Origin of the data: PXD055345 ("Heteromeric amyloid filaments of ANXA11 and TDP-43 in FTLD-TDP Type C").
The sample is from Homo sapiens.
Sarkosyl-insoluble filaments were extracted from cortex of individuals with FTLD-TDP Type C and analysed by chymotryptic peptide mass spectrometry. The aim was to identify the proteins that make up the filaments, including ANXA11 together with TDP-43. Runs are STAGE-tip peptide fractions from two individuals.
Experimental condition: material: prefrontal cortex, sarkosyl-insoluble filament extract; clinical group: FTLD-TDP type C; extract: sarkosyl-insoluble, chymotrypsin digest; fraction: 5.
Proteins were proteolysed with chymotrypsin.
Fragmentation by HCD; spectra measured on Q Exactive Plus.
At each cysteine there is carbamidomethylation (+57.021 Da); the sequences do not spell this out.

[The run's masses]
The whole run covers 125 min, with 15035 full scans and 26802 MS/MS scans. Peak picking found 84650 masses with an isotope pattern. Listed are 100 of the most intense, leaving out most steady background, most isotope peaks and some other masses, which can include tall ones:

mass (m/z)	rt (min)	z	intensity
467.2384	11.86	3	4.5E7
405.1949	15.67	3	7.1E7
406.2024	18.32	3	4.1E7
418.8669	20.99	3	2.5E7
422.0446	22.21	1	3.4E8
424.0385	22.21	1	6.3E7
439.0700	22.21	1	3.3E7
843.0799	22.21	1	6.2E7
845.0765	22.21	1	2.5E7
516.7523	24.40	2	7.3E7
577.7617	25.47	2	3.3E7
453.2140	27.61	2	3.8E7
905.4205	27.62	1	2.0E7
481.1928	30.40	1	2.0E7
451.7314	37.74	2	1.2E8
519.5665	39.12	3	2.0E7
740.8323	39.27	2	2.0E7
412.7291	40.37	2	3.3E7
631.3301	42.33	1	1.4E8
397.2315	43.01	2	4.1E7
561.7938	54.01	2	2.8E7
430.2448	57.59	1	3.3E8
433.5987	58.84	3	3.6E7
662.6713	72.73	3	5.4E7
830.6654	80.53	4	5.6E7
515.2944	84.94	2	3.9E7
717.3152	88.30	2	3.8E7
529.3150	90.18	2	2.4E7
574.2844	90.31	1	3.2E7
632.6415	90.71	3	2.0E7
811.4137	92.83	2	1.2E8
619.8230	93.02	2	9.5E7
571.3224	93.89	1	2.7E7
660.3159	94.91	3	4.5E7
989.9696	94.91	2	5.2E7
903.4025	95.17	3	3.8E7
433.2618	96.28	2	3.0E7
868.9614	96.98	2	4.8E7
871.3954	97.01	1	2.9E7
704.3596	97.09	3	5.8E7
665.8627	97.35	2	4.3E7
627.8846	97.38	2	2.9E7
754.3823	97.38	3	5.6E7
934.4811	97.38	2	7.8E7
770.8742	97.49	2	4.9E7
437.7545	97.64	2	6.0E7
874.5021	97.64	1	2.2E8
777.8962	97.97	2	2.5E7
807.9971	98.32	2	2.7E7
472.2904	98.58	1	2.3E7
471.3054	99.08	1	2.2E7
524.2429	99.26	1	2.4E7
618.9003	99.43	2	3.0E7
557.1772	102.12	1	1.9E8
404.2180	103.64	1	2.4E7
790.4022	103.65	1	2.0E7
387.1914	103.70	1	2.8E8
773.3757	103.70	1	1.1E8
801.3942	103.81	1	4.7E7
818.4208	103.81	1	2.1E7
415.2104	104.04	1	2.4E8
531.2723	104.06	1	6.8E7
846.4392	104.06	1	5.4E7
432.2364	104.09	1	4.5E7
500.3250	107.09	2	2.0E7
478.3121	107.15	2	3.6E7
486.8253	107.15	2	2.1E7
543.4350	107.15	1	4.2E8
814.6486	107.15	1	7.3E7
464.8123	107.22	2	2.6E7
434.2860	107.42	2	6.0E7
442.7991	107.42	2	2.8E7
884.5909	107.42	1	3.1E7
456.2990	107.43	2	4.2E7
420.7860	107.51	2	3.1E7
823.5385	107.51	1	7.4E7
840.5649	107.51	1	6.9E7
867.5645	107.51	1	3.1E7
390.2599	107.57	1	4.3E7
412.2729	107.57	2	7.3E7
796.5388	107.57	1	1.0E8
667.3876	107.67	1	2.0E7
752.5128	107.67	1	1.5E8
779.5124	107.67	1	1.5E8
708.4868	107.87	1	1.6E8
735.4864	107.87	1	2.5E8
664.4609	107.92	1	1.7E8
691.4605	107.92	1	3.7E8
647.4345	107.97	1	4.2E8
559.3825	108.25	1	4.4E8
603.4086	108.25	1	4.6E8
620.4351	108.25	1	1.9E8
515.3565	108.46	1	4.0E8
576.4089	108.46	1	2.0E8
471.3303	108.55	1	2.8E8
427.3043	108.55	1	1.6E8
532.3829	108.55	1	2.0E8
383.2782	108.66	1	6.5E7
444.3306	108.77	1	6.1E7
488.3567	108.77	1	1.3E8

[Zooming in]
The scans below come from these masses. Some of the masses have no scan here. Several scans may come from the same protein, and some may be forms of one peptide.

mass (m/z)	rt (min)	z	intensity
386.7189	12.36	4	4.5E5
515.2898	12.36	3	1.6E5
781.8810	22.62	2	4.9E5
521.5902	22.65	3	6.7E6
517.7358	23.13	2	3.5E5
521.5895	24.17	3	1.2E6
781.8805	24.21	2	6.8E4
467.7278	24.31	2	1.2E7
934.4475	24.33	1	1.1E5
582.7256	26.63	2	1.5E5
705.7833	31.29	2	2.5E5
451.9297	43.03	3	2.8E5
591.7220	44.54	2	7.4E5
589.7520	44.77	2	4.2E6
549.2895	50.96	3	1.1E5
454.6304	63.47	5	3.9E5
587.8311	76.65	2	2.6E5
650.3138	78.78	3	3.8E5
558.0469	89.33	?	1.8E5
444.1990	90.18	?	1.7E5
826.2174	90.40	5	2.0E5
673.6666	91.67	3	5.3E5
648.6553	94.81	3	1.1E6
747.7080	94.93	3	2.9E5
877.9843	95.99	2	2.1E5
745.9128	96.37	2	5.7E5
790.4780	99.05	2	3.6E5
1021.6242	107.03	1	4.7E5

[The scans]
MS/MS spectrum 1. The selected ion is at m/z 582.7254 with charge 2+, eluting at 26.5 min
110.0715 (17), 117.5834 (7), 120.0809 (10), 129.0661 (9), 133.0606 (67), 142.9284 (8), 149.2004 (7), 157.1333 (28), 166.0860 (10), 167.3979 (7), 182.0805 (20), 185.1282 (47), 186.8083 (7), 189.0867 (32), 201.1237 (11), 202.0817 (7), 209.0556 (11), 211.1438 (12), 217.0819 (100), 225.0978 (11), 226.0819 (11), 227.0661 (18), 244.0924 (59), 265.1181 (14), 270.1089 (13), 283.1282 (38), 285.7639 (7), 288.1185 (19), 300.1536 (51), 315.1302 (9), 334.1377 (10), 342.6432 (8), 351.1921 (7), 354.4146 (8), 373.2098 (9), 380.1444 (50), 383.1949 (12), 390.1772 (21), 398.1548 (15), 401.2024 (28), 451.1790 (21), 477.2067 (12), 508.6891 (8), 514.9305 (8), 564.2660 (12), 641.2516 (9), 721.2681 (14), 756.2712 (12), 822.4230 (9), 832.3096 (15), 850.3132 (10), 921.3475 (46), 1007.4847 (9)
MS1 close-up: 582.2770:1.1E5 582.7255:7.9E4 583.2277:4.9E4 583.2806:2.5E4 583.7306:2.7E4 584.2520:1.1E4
Assigned peaks: 166.0860 [y1]; 390.1772 [y3]; 477.2067 [y4]; 721.2681 [y6]; 850.3132 [y7]; 921.3475 [y8]; 244.0924 [b2]; 315.1302 [b3]; 832.3096 [y7-H2O]; 226.0819 [b2-H2O]; 227.0661 [b2-NH3]; 110.0715 [H immonium]; 120.0809 [F immonium]
Putative IDs: {"DQAEDESHSF": "firm, 99%"}

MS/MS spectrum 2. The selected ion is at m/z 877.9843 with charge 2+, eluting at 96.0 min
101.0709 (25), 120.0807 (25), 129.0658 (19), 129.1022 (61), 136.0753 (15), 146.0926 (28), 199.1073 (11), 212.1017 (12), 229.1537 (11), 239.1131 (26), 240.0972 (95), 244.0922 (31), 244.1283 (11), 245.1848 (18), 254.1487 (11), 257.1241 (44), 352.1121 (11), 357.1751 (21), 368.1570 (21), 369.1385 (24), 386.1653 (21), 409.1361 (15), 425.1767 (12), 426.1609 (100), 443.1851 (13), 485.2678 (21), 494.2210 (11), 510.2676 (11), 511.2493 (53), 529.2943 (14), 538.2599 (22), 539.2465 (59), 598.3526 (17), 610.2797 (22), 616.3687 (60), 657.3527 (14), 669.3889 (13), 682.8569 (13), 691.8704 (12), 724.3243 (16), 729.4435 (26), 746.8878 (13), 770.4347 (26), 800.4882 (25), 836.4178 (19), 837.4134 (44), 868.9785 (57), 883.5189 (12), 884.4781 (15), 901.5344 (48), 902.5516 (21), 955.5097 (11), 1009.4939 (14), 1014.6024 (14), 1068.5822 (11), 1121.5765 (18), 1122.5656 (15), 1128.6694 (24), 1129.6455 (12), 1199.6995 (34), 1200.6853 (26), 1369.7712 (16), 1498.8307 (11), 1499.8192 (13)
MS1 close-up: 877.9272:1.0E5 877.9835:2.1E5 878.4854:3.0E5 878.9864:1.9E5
Assigned peaks: 245.1848 [y2]; 616.3687 [y5]; 729.4435 [y6]; 800.4882 [y7]; 901.5344 [y8]; 1014.6024 [y9]; 1128.6694 [y10]; 1199.6995 [y11]; 1498.8307 [y14]; 257.1241 [b2]; 386.1653 [b3]; 443.1851 [b4]; 691.8704 [b13^2+]; 598.3526 [y5-H2O]; 883.5189 [y8-H2O]; 239.1131 [b2-H2O]; 240.0972 [b2-NH3]; 368.1570 [b3-H2O]; 369.1385 [b3-NH3]; 425.1767 [b4-H2O]; 426.1609 [b4-NH3]; 538.2599 [b5-H2O]; 539.2465 [b5-NH3]; 610.2797 [b6-NH3]; 724.3243 [b7-NH3]; 836.4178 [b8-H2O]; 837.4134 [b8-NH3]; 1009.4939 [b10-NH3]; 1121.5765 [b11-H2O]; 1122.5656 [b11-NH3]; 682.8569 [b13-H2O^2+]; 746.8878 [b14-H2O^2+]; 101.0709 [a1]; 868.9785 [precursor-H2O^2+]; 244.0922 [int(DQ)]; 244.1283 [int(KD)]; 357.1751 [int(DQL)]; 485.2678 [int(LKDQ)]
Putative IDs: {"QQEGIANITALKDQLL": "firm, 99%"}

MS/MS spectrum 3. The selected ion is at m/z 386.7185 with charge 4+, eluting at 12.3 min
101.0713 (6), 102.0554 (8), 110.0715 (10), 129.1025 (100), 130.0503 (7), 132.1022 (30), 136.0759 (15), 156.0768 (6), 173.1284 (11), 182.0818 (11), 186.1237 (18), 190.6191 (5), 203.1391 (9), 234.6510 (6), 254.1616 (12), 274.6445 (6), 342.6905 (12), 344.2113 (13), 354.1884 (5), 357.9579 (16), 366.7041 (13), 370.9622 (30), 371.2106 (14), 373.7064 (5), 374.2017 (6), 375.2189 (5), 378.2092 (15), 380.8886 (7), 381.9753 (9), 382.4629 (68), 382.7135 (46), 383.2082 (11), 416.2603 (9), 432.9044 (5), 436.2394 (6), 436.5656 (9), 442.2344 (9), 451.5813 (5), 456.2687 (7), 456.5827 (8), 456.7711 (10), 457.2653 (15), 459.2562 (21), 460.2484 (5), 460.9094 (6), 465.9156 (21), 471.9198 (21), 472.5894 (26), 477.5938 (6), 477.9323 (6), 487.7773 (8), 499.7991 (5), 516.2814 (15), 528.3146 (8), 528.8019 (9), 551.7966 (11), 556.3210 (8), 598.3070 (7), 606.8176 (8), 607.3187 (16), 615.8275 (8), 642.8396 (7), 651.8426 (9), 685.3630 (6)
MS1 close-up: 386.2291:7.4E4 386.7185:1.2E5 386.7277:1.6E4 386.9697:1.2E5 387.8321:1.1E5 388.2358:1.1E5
Assigned peaks: 132.1022 [y1]; 203.1391 [y2]; 344.2113 [y6^2+]; 459.2562 [y8^2+]; 516.2814 [y9^2+]; 551.7966 [y10^2+]; 615.8275 [y11^2+]; 472.5894 [y13^3+]; 186.1237 [b2]; 606.8176 [y11-H2O^2+]; 607.3187 [y11-NH3^2+]; 382.4629 [precursor-NH3^4+]; 101.0713 [Q immonium]; 102.0554 [E immonium]; 382.7135 [precursor-NH3^4+ iso1]
Putative IDs: {"KGKQANTEERKAAL": "firm, 99%"}

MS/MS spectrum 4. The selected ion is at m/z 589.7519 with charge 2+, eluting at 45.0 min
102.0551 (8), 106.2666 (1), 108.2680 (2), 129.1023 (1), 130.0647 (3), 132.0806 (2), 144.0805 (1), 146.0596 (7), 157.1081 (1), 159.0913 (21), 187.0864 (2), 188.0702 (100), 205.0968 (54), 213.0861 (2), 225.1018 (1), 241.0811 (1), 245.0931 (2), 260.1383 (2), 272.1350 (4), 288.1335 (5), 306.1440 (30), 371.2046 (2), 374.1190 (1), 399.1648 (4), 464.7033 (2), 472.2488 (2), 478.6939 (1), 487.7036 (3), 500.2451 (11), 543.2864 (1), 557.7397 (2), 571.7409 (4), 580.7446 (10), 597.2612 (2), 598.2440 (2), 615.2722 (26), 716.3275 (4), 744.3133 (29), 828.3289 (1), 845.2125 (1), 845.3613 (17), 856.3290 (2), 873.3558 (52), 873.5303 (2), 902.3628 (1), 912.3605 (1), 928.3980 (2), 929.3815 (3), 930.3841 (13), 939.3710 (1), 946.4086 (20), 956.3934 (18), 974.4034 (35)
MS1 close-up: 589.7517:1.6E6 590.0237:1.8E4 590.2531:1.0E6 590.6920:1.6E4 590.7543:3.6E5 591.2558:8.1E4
Assigned peaks: 205.0968 [y1]; 306.1440 [y2]; 272.1350 [b2]; 371.2046 [b3]; 500.2451 [b4]; 615.2722 [b5]; 744.3133 [b6]; 873.3558 [b7]; 974.4034 [b8]; 487.7036 [b8^2+]; 187.0864 [y1-H2O]; 288.1335 [y2-H2O]; 597.2612 [b5-H2O]; 598.2440 [b5-NH3]; 856.3290 [b7-NH3]; 956.3934 [b8-H2O]; 472.2488 [a4]; 845.3613 [a7]; 946.4086 [a8]; 580.7446 [precursor-H2O^2+]; 374.1190 [int(EDE)]; 102.0551 [E immonium]; 159.0913 [W immonium]
Putative IDs: {"RDVEDEETW": "firm, 99%"}

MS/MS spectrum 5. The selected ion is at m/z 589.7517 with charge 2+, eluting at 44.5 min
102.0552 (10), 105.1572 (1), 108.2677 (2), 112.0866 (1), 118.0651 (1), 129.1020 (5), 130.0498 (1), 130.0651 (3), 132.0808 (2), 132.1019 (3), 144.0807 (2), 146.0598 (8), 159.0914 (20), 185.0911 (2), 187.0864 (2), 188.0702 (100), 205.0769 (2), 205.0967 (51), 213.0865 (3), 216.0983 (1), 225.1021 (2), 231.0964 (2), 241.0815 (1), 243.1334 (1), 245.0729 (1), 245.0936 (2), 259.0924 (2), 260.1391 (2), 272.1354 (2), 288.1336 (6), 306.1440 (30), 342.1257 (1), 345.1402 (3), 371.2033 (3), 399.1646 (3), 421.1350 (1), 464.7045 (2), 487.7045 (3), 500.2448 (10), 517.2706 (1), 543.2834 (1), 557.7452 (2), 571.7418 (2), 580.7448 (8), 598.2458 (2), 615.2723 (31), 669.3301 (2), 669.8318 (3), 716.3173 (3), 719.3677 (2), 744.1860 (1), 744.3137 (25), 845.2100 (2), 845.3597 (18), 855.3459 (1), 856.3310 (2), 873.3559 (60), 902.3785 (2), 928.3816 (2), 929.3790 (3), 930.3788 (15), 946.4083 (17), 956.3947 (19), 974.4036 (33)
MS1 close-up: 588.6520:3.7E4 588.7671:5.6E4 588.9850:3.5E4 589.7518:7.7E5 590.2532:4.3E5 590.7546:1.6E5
Same precursor as scan 4. The peaks in common include scan 4's b4, b5, b6, b7, b8, b8^2+, y1 and y2.
Assigned peaks: 205.0967 [y1]; 306.1440 [y2]; 272.1354 [b2]; 371.2033 [b3]; 500.2448 [b4]; 615.2723 [b5]; 744.3137 [b6]; 873.3559 [b7]; 974.4036 [b8]; 487.7045 [b8^2+]; 187.0864 [y1-H2O]; 288.1336 [y2-H2O]; 598.2458 [b5-NH3]; 855.3459 [b7-H2O]; 856.3310 [b7-NH3]; 956.3947 [b8-H2O]; 716.3173 [a6]; 845.3597 [a7]; 946.4083 [a8]; 580.7448 [precursor-H2O^2+]; 213.0865 [int(ET-H2O)]; 231.0964 [int(ET)]; 241.0815 [int(EE-H2O)]; 259.0924 [int(EE)]; 102.0552 [E immonium]; 112.0866 [R-NH3 immonium]; 159.0914 [W immonium]
Putative IDs: {"RDVEDEETW": "firm, 99%"}

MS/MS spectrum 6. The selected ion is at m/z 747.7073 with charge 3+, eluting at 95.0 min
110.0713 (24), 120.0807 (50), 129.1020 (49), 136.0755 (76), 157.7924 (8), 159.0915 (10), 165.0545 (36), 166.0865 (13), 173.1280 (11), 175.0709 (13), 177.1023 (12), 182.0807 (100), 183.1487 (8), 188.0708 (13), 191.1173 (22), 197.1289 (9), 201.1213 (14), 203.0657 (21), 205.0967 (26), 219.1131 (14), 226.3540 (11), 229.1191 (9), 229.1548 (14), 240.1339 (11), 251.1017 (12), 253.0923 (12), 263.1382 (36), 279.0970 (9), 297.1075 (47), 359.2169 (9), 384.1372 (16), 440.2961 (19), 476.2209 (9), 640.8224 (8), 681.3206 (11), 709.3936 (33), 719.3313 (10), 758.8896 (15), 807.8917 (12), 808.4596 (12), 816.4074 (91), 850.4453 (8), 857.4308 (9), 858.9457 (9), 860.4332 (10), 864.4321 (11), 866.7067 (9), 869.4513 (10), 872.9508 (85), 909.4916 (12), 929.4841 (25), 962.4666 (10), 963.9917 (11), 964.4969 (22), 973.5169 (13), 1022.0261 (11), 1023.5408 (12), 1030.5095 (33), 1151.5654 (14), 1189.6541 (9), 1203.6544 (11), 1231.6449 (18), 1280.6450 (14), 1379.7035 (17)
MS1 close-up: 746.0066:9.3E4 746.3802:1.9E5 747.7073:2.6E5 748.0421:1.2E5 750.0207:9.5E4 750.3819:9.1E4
Assigned peaks: 182.0807 [y1]; 297.1075 [y2]; 384.1372 [y3]; 440.2961 [b4]; 709.3936 [b7]; 808.4596 [b8]; 909.4916 [b9]; 1023.5408 [b10]; 1280.6450 [b12]; 640.8224 [b12^2+]; 1379.7035 [b13]; 758.8896 [b14^2+]; 816.4074 [b15^2+]; 872.9508 [b16^2+]; 929.4841 [b17^2+]; 1030.5095 [b19^2+]; 279.0970 [y2-H2O]; 807.8917 [b15-NH3^2+]; 864.4321 [b16-NH3^2+]; 963.9917 [b18-H2O^2+]; 964.4969 [b18-NH3^2+]; 1022.0261 [b19-NH3^2+]; 173.1280 [int(VT-CO)]; 175.0709 [int(SD-CO)]; 201.1213 [int(VT)]; 203.0657 [int(SD)]; 253.0923 [int(HD)]; 110.0713 [H immonium]; 136.0755 [Y immonium]
Putative IDs: {"IRGLPGDVTNQEVHDLLSDY": "firm, 99%"}

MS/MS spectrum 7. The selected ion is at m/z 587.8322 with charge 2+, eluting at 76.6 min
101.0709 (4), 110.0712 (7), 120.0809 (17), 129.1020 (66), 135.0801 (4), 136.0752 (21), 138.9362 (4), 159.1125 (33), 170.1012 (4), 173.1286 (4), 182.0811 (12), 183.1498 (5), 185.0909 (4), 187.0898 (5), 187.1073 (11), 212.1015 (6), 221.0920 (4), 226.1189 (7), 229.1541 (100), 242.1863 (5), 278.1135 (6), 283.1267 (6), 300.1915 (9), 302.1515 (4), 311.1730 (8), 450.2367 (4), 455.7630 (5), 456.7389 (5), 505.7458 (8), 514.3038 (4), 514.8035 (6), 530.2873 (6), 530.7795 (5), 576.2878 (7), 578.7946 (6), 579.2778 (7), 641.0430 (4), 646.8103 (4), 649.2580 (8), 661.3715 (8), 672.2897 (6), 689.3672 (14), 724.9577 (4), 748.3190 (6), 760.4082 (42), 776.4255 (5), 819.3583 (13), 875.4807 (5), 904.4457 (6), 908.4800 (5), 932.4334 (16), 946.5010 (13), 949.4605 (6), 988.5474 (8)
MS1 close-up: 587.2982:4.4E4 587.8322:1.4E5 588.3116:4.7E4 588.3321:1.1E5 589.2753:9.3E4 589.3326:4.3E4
Assigned peaks: 229.1541 [y2]; 300.1915 [y3]; 988.5474 [y10]; 187.1073 [b2]; 875.4807 [b9]; 946.5010 [b10]; 159.1125 [a2]; 311.1730 [int(VPN)]; 576.2878 [int(PNVHGA)]; 110.0712 [H immonium]
Putative IDs: {"SVPNVHGALAPL": "fair, 80%"}

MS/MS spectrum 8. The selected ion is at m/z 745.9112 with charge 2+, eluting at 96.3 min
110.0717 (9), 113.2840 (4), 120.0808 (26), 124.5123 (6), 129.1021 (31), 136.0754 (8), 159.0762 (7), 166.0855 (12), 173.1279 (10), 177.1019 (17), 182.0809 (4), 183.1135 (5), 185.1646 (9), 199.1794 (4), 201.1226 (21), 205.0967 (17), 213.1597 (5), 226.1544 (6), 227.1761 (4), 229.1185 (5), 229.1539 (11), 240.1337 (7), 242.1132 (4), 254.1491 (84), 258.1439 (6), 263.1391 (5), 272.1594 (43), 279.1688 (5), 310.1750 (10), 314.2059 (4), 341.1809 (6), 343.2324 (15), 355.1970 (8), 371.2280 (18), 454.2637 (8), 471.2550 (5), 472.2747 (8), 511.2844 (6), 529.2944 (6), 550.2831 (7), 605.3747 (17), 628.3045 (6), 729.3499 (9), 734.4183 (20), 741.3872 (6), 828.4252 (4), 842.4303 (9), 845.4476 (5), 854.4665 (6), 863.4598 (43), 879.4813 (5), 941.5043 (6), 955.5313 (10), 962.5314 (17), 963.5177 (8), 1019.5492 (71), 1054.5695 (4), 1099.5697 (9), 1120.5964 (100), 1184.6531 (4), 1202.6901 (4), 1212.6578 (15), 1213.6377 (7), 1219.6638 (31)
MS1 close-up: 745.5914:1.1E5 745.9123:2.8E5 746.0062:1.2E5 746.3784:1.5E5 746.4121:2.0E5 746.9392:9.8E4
Assigned peaks: 166.0855 [y1]; 279.1688 [y2]; 605.3747 [y5]; 734.4183 [y6]; 863.4598 [y7]; 962.5314 [y8]; 1019.5492 [y9]; 1120.5964 [y10]; 1219.6638 [y11]; 159.0762 [b2]; 272.1594 [b3]; 371.2280 [b4]; 472.2747 [b5]; 529.2944 [b6]; 1099.5697 [b11]; 550.2831 [b11^2+]; 1212.6578 [b12]; 845.4476 [y7-H2O]; 254.1491 [b3-H2O]; 454.2637 [b5-H2O]; 511.2844 [b6-H2O]; 343.2324 [a4]; 1184.6531 [a12]; 173.1279 [int(SI-CO)]; 183.1135 [int(SI-H2O)]; 185.1646 [int(IV-CO)]; 199.1794 [int(LI-CO)]; 201.1226 [int(SI)]; 213.1597 [int(IV)]; 227.1761 [int(LI)]; 229.1185 [int(VE)]; 240.1337 [int(VTG-H2O)]; 258.1439 [int(VTG)]; 314.2059 [int(IVT)]; 120.0808 [F immonium]
Putative IDs: {"ASIVTGVEEGRLIF": "firm, 99%"}

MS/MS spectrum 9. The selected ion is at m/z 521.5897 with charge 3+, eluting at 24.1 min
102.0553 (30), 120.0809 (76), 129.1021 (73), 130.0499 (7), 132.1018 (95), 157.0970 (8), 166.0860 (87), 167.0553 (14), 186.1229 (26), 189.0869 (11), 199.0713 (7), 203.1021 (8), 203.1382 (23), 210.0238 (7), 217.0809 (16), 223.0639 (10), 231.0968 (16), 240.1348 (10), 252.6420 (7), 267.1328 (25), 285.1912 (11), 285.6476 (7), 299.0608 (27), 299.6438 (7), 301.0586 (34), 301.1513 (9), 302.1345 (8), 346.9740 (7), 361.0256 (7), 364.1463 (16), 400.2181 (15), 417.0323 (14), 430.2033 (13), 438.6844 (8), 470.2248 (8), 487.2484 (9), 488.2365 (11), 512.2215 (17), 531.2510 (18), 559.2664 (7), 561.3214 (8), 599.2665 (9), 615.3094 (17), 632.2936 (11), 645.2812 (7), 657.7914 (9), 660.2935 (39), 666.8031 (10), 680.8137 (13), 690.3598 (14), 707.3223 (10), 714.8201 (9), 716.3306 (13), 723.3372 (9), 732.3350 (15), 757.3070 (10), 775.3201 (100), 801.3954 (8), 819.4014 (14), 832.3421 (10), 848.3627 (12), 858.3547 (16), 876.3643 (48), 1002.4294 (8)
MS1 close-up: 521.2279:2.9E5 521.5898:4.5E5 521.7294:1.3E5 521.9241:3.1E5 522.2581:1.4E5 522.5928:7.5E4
Assigned peaks: 132.1018 [y1]; 203.1382 [y2]; 561.3214 [y5]; 690.3598 [y6]; 819.4014 [y7]; 732.3350 [y13^2+]; 157.0970 [b2]; 285.1912 [b3]; 400.2181 [b4]; 487.2484 [b5]; 615.3094 [b6]; 1002.4294 [b9]; 680.8137 [b12^2+]; 716.3306 [b13^2+]; 801.3954 [y7-H2O]; 723.3372 [y13-H2O^2+]; 470.2248 [b5-NH3]; 299.6438 [b6-NH3^2+]; 707.3223 [b13-H2O^2+]; 129.1021 [a2]; 301.1513 [int(GKD)]; 302.1345 [int(TEA)]; 488.2365 [int(EEKT)]; 102.0553 [E immonium]
Putative IDs: {"VGKDSQEEEKTEAL": "firm, 99%"}

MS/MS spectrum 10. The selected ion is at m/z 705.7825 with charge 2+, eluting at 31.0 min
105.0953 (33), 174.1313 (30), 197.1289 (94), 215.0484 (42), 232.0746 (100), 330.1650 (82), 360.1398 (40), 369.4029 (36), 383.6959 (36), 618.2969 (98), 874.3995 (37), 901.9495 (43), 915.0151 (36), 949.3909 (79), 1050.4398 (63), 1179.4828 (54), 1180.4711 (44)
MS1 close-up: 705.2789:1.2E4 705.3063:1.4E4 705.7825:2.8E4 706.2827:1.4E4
Assigned peaks: 618.2969 [y4]; 949.3909 [y7]; 1050.4398 [y8]; 1179.4828 [y9]; 232.0746 [b2]; 360.1398 [int(ETE)]
Putative IDs: {"ACETESDQREW": "good, 90%"}

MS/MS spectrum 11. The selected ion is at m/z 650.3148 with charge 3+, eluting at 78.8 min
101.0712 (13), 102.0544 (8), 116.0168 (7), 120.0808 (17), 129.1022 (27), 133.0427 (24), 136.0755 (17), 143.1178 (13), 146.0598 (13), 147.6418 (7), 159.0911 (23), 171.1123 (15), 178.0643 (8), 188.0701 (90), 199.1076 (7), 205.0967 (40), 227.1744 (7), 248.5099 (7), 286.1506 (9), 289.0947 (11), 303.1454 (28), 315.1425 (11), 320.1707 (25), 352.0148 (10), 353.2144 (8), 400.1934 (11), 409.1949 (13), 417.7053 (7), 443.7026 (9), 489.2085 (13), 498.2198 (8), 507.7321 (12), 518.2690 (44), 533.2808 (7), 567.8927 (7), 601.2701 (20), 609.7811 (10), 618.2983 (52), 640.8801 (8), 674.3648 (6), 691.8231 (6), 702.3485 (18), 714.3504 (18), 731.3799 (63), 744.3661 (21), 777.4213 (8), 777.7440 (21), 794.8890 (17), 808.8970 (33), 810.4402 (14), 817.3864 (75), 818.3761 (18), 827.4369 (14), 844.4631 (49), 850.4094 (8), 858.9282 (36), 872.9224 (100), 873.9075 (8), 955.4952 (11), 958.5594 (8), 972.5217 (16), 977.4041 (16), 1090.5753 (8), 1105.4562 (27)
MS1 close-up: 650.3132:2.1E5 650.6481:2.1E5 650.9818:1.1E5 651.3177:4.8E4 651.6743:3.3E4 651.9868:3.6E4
Assigned peaks: 205.0967 [y1]; 618.2983 [y4]; 731.3799 [y5]; 844.4631 [y6]; 972.5217 [y7]; 320.1707 [b2]; 518.2690 [b4]; 702.3485 [b6]; 817.3864 [b7]; 409.1949 [b7^2+]; 977.4041 [b8]; 489.2085 [b8^2+]; 1105.4562 [b9]; 609.7811 [b10^2+]; 744.3661 [b12^2+]; 808.8970 [b13^2+]; 872.9224 [b14^2+]; 315.1425 [y2-H2O]; 601.2701 [y4-NH3]; 714.3504 [y5-NH3]; 827.4369 [y6-NH3]; 955.4952 [y7-NH3]; 303.1454 [b2-NH3]; 400.1934 [b3-NH3]; 171.1123 [int(PT-CO)]; 199.1076 [int(PT)]; 227.1744 [int(LL)]; 286.1506 [int(RE)]; 289.0947 [int(CQ)]; 498.2198 [int(PTPSD)]; 101.0712 [Q immonium]; 102.0544 [E immonium]; 133.0427 [C(cam) immonium]; 136.0755 [Y immonium]; 159.0911 [W immonium]
Putative IDs: {"YRPTPSDCQLLREQW": "firm, 99%"}

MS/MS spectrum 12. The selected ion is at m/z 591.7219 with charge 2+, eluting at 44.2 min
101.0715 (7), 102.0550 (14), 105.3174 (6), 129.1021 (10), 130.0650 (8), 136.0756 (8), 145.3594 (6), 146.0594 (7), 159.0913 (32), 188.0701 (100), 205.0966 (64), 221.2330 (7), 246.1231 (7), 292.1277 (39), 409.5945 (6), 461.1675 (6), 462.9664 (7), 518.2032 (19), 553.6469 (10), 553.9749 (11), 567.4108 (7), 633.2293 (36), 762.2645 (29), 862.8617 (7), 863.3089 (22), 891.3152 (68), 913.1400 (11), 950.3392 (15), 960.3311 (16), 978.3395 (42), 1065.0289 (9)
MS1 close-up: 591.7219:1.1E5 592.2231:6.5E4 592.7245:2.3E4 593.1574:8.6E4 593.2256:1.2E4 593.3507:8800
Assigned peaks: 205.0966 [y1]; 292.1277 [y2]; 518.2032 [b4]; 633.2293 [b5]; 762.2645 [b6]; 891.3152 [b7]; 978.3395 [b8]; 960.3311 [b8-H2O]; 102.0550 [E immonium]; 159.0913 [W immonium]
Putative IDs: {"RDMDDEESW": "good, 95%"}

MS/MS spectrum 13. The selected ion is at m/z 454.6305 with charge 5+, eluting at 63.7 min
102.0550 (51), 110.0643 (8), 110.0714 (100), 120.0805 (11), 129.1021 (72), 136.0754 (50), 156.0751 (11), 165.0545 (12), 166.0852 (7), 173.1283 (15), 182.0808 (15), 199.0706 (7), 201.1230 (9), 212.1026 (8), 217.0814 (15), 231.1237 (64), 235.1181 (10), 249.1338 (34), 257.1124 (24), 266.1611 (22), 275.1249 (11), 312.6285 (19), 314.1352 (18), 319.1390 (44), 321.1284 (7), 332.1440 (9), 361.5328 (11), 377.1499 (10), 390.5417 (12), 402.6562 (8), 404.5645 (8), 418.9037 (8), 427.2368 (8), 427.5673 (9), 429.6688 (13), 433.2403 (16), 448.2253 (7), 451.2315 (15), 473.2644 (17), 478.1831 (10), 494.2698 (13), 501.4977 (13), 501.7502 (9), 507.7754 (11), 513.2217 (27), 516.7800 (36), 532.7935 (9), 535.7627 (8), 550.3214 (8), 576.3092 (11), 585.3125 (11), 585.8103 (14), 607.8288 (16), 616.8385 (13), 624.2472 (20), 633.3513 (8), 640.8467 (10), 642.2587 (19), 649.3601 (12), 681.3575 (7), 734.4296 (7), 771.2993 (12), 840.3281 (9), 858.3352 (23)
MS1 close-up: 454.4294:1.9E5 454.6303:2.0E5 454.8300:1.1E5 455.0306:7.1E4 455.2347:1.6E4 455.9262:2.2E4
Assigned peaks: nothing assigned
Putative IDs: unknown

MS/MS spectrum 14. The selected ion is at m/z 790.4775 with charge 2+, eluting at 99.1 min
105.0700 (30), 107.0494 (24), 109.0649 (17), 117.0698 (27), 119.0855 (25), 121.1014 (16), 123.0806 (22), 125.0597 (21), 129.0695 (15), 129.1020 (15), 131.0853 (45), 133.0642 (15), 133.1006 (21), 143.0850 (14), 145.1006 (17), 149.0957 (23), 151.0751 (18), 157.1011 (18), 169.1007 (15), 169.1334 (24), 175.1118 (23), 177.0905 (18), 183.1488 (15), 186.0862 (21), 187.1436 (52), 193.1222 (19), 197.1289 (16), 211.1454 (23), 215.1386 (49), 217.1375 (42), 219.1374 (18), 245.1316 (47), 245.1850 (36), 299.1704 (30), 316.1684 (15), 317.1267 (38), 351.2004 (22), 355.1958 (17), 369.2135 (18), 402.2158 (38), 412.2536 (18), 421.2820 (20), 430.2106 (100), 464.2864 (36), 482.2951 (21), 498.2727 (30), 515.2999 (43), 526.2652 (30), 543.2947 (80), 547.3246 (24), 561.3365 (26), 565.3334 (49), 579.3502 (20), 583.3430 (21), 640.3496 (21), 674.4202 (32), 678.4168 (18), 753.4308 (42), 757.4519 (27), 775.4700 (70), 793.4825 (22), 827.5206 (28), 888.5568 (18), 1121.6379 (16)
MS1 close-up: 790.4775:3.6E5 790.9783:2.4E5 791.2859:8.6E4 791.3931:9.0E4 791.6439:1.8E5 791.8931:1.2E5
Assigned peaks: 245.1850 [y2]; 827.5206 [y8]; 245.1316 [b2]; 316.1684 [b3]; 430.2106 [b4]; 543.2947 [b5]; 640.3496 [b6]; 753.4308 [b7]; 1121.6379 [b11]; 526.2652 [b5-NH3]; 217.1375 [a2]; 402.2158 [a4]; 515.2999 [a5]; 299.1704 [int(ANI)]; 317.1267 [int(MAN)]; 369.2135 [int(PLGT)]; 421.2820 [int(IPLP)]; 482.2951 [int(PLGTI)]; 579.3502 [int(PLPLGT)]; 583.3430 [int(PLGTIT)]
Putative IDs: {"IMANIPLPLGTITIL": "firm, 99%"}

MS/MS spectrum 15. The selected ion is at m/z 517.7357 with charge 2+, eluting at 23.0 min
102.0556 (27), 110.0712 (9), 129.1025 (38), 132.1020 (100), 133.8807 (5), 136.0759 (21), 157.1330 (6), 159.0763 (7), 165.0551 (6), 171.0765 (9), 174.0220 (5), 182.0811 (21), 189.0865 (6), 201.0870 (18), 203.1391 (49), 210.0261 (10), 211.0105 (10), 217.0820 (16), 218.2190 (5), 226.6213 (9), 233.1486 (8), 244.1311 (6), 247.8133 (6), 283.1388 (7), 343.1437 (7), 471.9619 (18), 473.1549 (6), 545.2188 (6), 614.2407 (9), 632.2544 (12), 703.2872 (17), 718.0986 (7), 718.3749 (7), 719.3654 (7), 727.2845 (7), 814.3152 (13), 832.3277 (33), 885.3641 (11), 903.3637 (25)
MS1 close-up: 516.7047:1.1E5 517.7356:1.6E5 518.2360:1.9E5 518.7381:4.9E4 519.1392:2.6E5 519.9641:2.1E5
Assigned peaks: 132.1020 [y1]; 203.1391 [y2]; 545.2188 [b5]; 632.2544 [b6]; 703.2872 [b7]; 832.3277 [b8]; 903.3637 [b9]; 283.1388 [b3-H2O]; 614.2407 [b6-H2O]; 343.1437 [b7-H2O^2+]; 814.3152 [b8-H2O]; 885.3641 [b9-H2O]; 159.0763 [int(SA)]; 201.0870 [int(AE)]; 102.0556 [E immonium]
Putative IDs: {"GKDEDSAEAL": "good, 95%"}

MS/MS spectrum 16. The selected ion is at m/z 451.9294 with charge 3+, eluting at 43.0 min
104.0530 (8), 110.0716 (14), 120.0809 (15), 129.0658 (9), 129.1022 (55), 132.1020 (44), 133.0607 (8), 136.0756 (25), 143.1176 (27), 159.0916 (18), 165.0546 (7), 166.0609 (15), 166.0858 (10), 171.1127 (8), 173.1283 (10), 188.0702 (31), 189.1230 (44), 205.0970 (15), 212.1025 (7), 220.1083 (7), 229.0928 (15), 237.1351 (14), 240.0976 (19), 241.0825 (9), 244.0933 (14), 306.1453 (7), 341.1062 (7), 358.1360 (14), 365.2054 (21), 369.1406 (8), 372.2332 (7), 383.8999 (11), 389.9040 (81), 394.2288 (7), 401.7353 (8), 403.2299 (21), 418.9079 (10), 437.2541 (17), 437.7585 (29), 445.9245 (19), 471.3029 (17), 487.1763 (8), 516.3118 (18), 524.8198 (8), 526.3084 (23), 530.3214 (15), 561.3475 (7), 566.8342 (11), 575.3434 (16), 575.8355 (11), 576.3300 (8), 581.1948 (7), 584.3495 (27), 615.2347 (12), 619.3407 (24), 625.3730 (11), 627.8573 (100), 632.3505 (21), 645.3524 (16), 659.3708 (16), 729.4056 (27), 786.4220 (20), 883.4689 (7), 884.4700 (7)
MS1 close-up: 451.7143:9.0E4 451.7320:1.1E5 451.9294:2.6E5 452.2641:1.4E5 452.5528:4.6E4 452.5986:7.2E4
Assigned peaks: 205.0970 [y1]; 306.1453 [y2]; 632.3505 [y5]; 729.4056 [y6]; 365.2054 [y6^2+]; 786.4220 [y7]; 883.4689 [y8]; 584.3495 [y10^2+]; 627.8573 [y11^2+]; 418.9079 [y11^3+]; 471.3029 [b4]; 625.3730 [b6]; 524.8198 [b10^2+]; 575.3434 [b11^2+]; 575.8355 [y10-NH3^2+]; 619.3407 [y11-NH3^2+]; 516.3118 [b10-NH3^2+]; 566.8342 [b11-NH3^2+]; 445.9245 [precursor-H2O^3+]; 212.1025 [int(GPG)]; 372.2332 [int(SRK)]; 159.0916 [W immonium]; 884.4700 [y8 iso1]
Putative IDs: {"VSRKPGPGRITW": "firm, 99%"}

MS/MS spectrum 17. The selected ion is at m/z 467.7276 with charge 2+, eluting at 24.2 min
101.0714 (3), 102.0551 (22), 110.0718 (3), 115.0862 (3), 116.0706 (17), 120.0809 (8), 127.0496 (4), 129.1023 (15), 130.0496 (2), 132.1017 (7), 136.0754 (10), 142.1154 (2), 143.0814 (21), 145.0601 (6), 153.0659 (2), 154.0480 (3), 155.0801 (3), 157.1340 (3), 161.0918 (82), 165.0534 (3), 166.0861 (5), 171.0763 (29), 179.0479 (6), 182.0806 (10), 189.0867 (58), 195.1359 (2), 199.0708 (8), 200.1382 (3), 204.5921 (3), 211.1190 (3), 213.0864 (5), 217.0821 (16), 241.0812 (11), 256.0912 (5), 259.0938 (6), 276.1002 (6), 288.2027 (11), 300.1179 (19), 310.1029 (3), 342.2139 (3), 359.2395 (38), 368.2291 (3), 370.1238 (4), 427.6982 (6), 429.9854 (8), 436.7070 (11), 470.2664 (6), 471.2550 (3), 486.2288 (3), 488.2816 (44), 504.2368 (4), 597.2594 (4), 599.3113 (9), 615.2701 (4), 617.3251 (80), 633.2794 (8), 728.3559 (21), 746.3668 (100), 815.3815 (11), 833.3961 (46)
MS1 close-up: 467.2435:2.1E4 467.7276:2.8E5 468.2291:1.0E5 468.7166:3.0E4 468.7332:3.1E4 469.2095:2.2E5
Assigned peaks: 132.1017 [y1]; 288.2027 [y2]; 359.2395 [y3]; 488.2816 [y4]; 617.3251 [y5]; 746.3668 [y6]; 833.3961 [y7]; 189.0867 [b2]; 342.2139 [y3-NH3]; 470.2664 [y4-H2O]; 471.2550 [y4-NH3]; 599.3113 [y5-H2O]; 728.3559 [y6-H2O]; 815.3815 [y7-H2O]; 171.0763 [b2-H2O]; 300.1179 [b3-H2O]; 161.0918 [a2]; 199.0708 [int(SE-H2O)]; 217.0821 [int(SE)]; 241.0812 [int(EE-H2O)]; 259.0938 [int(EE)]; 486.2288 [int(EEAR)]; 102.0551 [E immonium]
Putative IDs: {"TSEEEARL": "firm, 99%"}

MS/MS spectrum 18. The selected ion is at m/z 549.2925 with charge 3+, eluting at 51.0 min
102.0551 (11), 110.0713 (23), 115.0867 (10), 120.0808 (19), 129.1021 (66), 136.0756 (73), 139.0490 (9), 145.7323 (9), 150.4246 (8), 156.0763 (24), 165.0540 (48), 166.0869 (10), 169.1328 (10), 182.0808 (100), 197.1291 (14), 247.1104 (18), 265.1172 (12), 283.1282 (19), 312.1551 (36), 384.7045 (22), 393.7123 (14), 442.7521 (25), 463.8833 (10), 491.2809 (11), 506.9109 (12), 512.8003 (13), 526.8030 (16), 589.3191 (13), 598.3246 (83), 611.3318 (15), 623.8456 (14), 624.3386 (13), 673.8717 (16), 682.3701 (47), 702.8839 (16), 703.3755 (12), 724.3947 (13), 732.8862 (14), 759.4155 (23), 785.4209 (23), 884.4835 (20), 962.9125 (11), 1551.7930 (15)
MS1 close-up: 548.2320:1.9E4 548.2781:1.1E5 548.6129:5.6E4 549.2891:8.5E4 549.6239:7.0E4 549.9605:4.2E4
Assigned peaks: 182.0808 [y1]; 283.1282 [y2]; 785.4209 [b7]; 884.4835 [b8]; 442.7521 [b8^2+]; 491.2809 [b9^2+]; 598.3246 [b11^2+]; 682.3701 [b13^2+]; 732.8862 [b14^2+]; 265.1172 [y2-H2O]; 384.7045 [b7-NH3^2+]; 589.3191 [b11-H2O^2+]; 724.3947 [b14-NH3^2+]; 169.1328 [int(VP-CO)]; 197.1291 [int(VP)]; 312.1551 [int(PVD)]; 102.0551 [E immonium]; 136.0756 [Y immonium]
Putative IDs: {"RIEGSNKVPVDPATY": "good, 90%"}

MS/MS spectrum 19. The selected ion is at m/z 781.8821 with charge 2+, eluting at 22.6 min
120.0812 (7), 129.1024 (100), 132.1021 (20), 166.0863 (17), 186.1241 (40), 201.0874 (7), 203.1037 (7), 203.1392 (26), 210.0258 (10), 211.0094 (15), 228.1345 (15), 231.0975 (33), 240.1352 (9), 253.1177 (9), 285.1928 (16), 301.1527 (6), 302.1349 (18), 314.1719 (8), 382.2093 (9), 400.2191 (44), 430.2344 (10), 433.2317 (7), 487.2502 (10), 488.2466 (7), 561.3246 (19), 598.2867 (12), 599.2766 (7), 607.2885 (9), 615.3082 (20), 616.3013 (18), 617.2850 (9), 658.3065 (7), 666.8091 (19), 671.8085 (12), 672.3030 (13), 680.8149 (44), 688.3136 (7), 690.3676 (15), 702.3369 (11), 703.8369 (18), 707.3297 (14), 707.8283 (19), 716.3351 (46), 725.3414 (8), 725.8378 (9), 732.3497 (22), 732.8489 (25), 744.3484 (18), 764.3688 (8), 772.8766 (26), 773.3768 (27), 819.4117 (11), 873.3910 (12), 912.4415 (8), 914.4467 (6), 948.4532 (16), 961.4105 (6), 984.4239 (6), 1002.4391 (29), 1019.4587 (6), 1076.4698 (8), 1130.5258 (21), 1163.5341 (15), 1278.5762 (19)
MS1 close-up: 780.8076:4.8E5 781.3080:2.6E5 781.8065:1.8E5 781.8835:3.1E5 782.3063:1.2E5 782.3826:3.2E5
Same neutral mass as scan 9, in a different charge state. Shared peaks include scan 9's b12^2+, b13^2+, y1, y2, y5, y6, y7 and y13^2+.
Assigned peaks: 132.1021 [y1]; 203.1392 [y2]; 433.2317 [y4]; 561.3246 [y5]; 690.3676 [y6]; 819.4117 [y7]; 948.4532 [y8]; 1163.5341 [y10]; 1278.5762 [y11]; 703.8369 [y12^2+]; 732.3497 [y13^2+]; 285.1928 [b3]; 400.2191 [b4]; 487.2502 [b5]; 615.3082 [b6]; 744.3484 [b7]; 873.3910 [b8]; 1002.4391 [b9]; 1130.5258 [b10]; 680.8149 [b12^2+]; 716.3351 [b13^2+]; 314.1719 [y3-H2O]; 382.2093 [b4-H2O]; 598.2867 [b6-NH3]; 984.4239 [b9-H2O]; 607.2885 [b11-H2O^2+]; 671.8085 [b12-H2O^2+]; 672.3030 [b12-NH3^2+]; 707.3297 [b13-H2O^2+]; 707.8283 [b13-NH3^2+]; 129.1024 [a2]; 772.8766 [precursor-H2O^2+]; 186.1241 [int(GK)]; 201.0874 [int(EA)]; 203.1037 [int(TE-CO)]; 231.0975 [int(TE)]; 301.1527 [int(GKD)]; 302.1349 [int(TEA)]; 732.8489 [y13^2+ iso1]; 773.3768 [precursor-H2O^2+ iso1]
Putative IDs: {"VGKDSQEEEKTEAL": "firm, 99%"}

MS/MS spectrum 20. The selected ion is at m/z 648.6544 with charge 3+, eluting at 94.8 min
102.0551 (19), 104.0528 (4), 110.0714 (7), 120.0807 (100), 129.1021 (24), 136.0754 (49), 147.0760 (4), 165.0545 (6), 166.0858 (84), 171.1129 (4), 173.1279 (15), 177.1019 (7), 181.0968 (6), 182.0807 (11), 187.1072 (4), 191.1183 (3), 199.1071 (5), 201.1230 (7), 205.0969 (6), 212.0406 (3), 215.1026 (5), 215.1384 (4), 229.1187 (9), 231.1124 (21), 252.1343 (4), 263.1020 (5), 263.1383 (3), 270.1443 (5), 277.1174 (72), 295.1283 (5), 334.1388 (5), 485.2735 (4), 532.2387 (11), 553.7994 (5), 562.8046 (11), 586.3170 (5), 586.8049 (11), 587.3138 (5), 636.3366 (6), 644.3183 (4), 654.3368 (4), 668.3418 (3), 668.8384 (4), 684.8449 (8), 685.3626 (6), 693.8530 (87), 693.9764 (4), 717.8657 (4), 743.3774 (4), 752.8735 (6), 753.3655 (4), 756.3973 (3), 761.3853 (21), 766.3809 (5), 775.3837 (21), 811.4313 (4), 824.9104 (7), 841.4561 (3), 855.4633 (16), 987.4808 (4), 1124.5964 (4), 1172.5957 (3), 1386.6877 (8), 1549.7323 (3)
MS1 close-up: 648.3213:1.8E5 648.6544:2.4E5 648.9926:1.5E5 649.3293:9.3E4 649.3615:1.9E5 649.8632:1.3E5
Assigned peaks: 166.0858 [y1]; 295.1283 [y2]; 215.1026 [b2]; 855.4633 [b8]; 1124.5964 [b11]; 562.8046 [b11^2+]; 636.3366 [b12^2+]; 1386.6877 [b13]; 693.8530 [b13^2+]; 775.3837 [b14^2+]; 824.9104 [b15^2+]; 277.1174 [y2-H2O]; 553.7994 [b11-H2O^2+]; 684.8449 [b13-H2O^2+]; 766.3809 [b14-H2O^2+]; 187.1072 [a2]; 171.1129 [int(PT-CO)]; 181.0968 [int(PT-H2O)]; 199.1071 [int(PT)]; 201.1230 [int(VE-CO)]; 229.1187 [int(VE)]; 252.1343 [int(PTA-H2O)]; 263.1020 [int(FD)]; 263.1383 [int(YV)]; 270.1443 [int(PTA)]; 334.1388 [int(AFD)]; 532.2387 [int(PTAFD)]; 102.0551 [E immonium]; 120.0807 [F immonium]; 136.0754 [Y immonium]
Putative IDs: {"VDGKGRELPTAFDYVEF as its M+1 isotope": "firm, 99%"}

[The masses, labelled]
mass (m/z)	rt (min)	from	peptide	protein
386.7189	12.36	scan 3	KGKQANTEERKAAL	GSN
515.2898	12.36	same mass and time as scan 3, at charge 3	KGKQANTEERKAAL	GSN
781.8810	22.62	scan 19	VGKDSQEEEKTEAL	GSN
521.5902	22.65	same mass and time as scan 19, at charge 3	VGKDSQEEEKTEAL	GSN
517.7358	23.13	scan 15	GKDEDSAEAL	SPTAN1
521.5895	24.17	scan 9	VGKDSQEEEKTEAL	GSN
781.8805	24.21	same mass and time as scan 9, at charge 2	VGKDSQEEEKTEAL	GSN
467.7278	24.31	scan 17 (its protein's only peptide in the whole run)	TSEEEARL	LDHA (rests on one peptide)
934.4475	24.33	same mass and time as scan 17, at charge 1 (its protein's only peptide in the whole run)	TSEEEARL	LDHA (rests on one peptide)
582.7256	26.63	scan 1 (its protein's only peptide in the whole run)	DQAEDESHSF	EPHB6 (rests on one peptide)
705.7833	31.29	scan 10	ACETESDQREW	ADAP1
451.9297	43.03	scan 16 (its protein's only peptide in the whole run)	VSRKPGPGRITW	SDR39U1 (rests on one peptide)
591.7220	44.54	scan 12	RDMDDEESW	SPTAN1
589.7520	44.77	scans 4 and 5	RDVEDEETW	SPTAN1
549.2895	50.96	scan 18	RIEGSNKVPVDPATY	GSN
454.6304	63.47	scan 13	unlabelled	-
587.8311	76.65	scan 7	SVPNVHGALAPL (uncertain)	PTBP1, if the peptide is right
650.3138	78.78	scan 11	YRPTPSDCQLLREQW	ADAP1
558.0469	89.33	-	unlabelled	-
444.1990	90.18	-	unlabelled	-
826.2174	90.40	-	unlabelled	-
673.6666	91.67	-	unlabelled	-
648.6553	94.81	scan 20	VDGKGRELPTAFDYVEF as its M+1 isotope	SPTAN1
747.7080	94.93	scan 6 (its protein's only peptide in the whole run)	IRGLPGDVTNQEVHDLLSDY	RAVER1 (rests on one peptide)
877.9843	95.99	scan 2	QQEGIANITALKDQLL	SPTAN1
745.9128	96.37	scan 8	ASIVTGVEEGRLIF	ATP1A3 (or a close relative)
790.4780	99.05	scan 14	IMANIPLPLGTITIL	ATP1A3
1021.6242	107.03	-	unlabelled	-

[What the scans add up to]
- Scans 2, 4, 5, 12, 15 and 20: 5 peptides of Spectrin alpha chain, non-erythrocytic 1 (SPTAN1, Q13813). These scans cover residues 791-799, 919-928, 1771-1779, 2029-2044 and 2449-2465 of its 2472 residues.
- Scans 3, 9, 18 and 19: 3 peptides of Gelsolin (GSN, P06396). These scans cover residues 346-359, 451-465 and 711-724 of its 782 residues.
- Scans 8 and 14: 2 peptides of Sodium/potassium-transporting ATPase subunit alpha-3 (ATP1A3, P13637). These scans cover residues 746-759 and 784-798 of its 1013 residues. 1 of the peptides could also come from a close relative.
- Scans 10 and 11: 2 peptides of Arf-GAP with dual PH domain-containing protein 1 (ADAP1, O75689). These scans cover residues 94-108 and 337-347 of its 374 residues.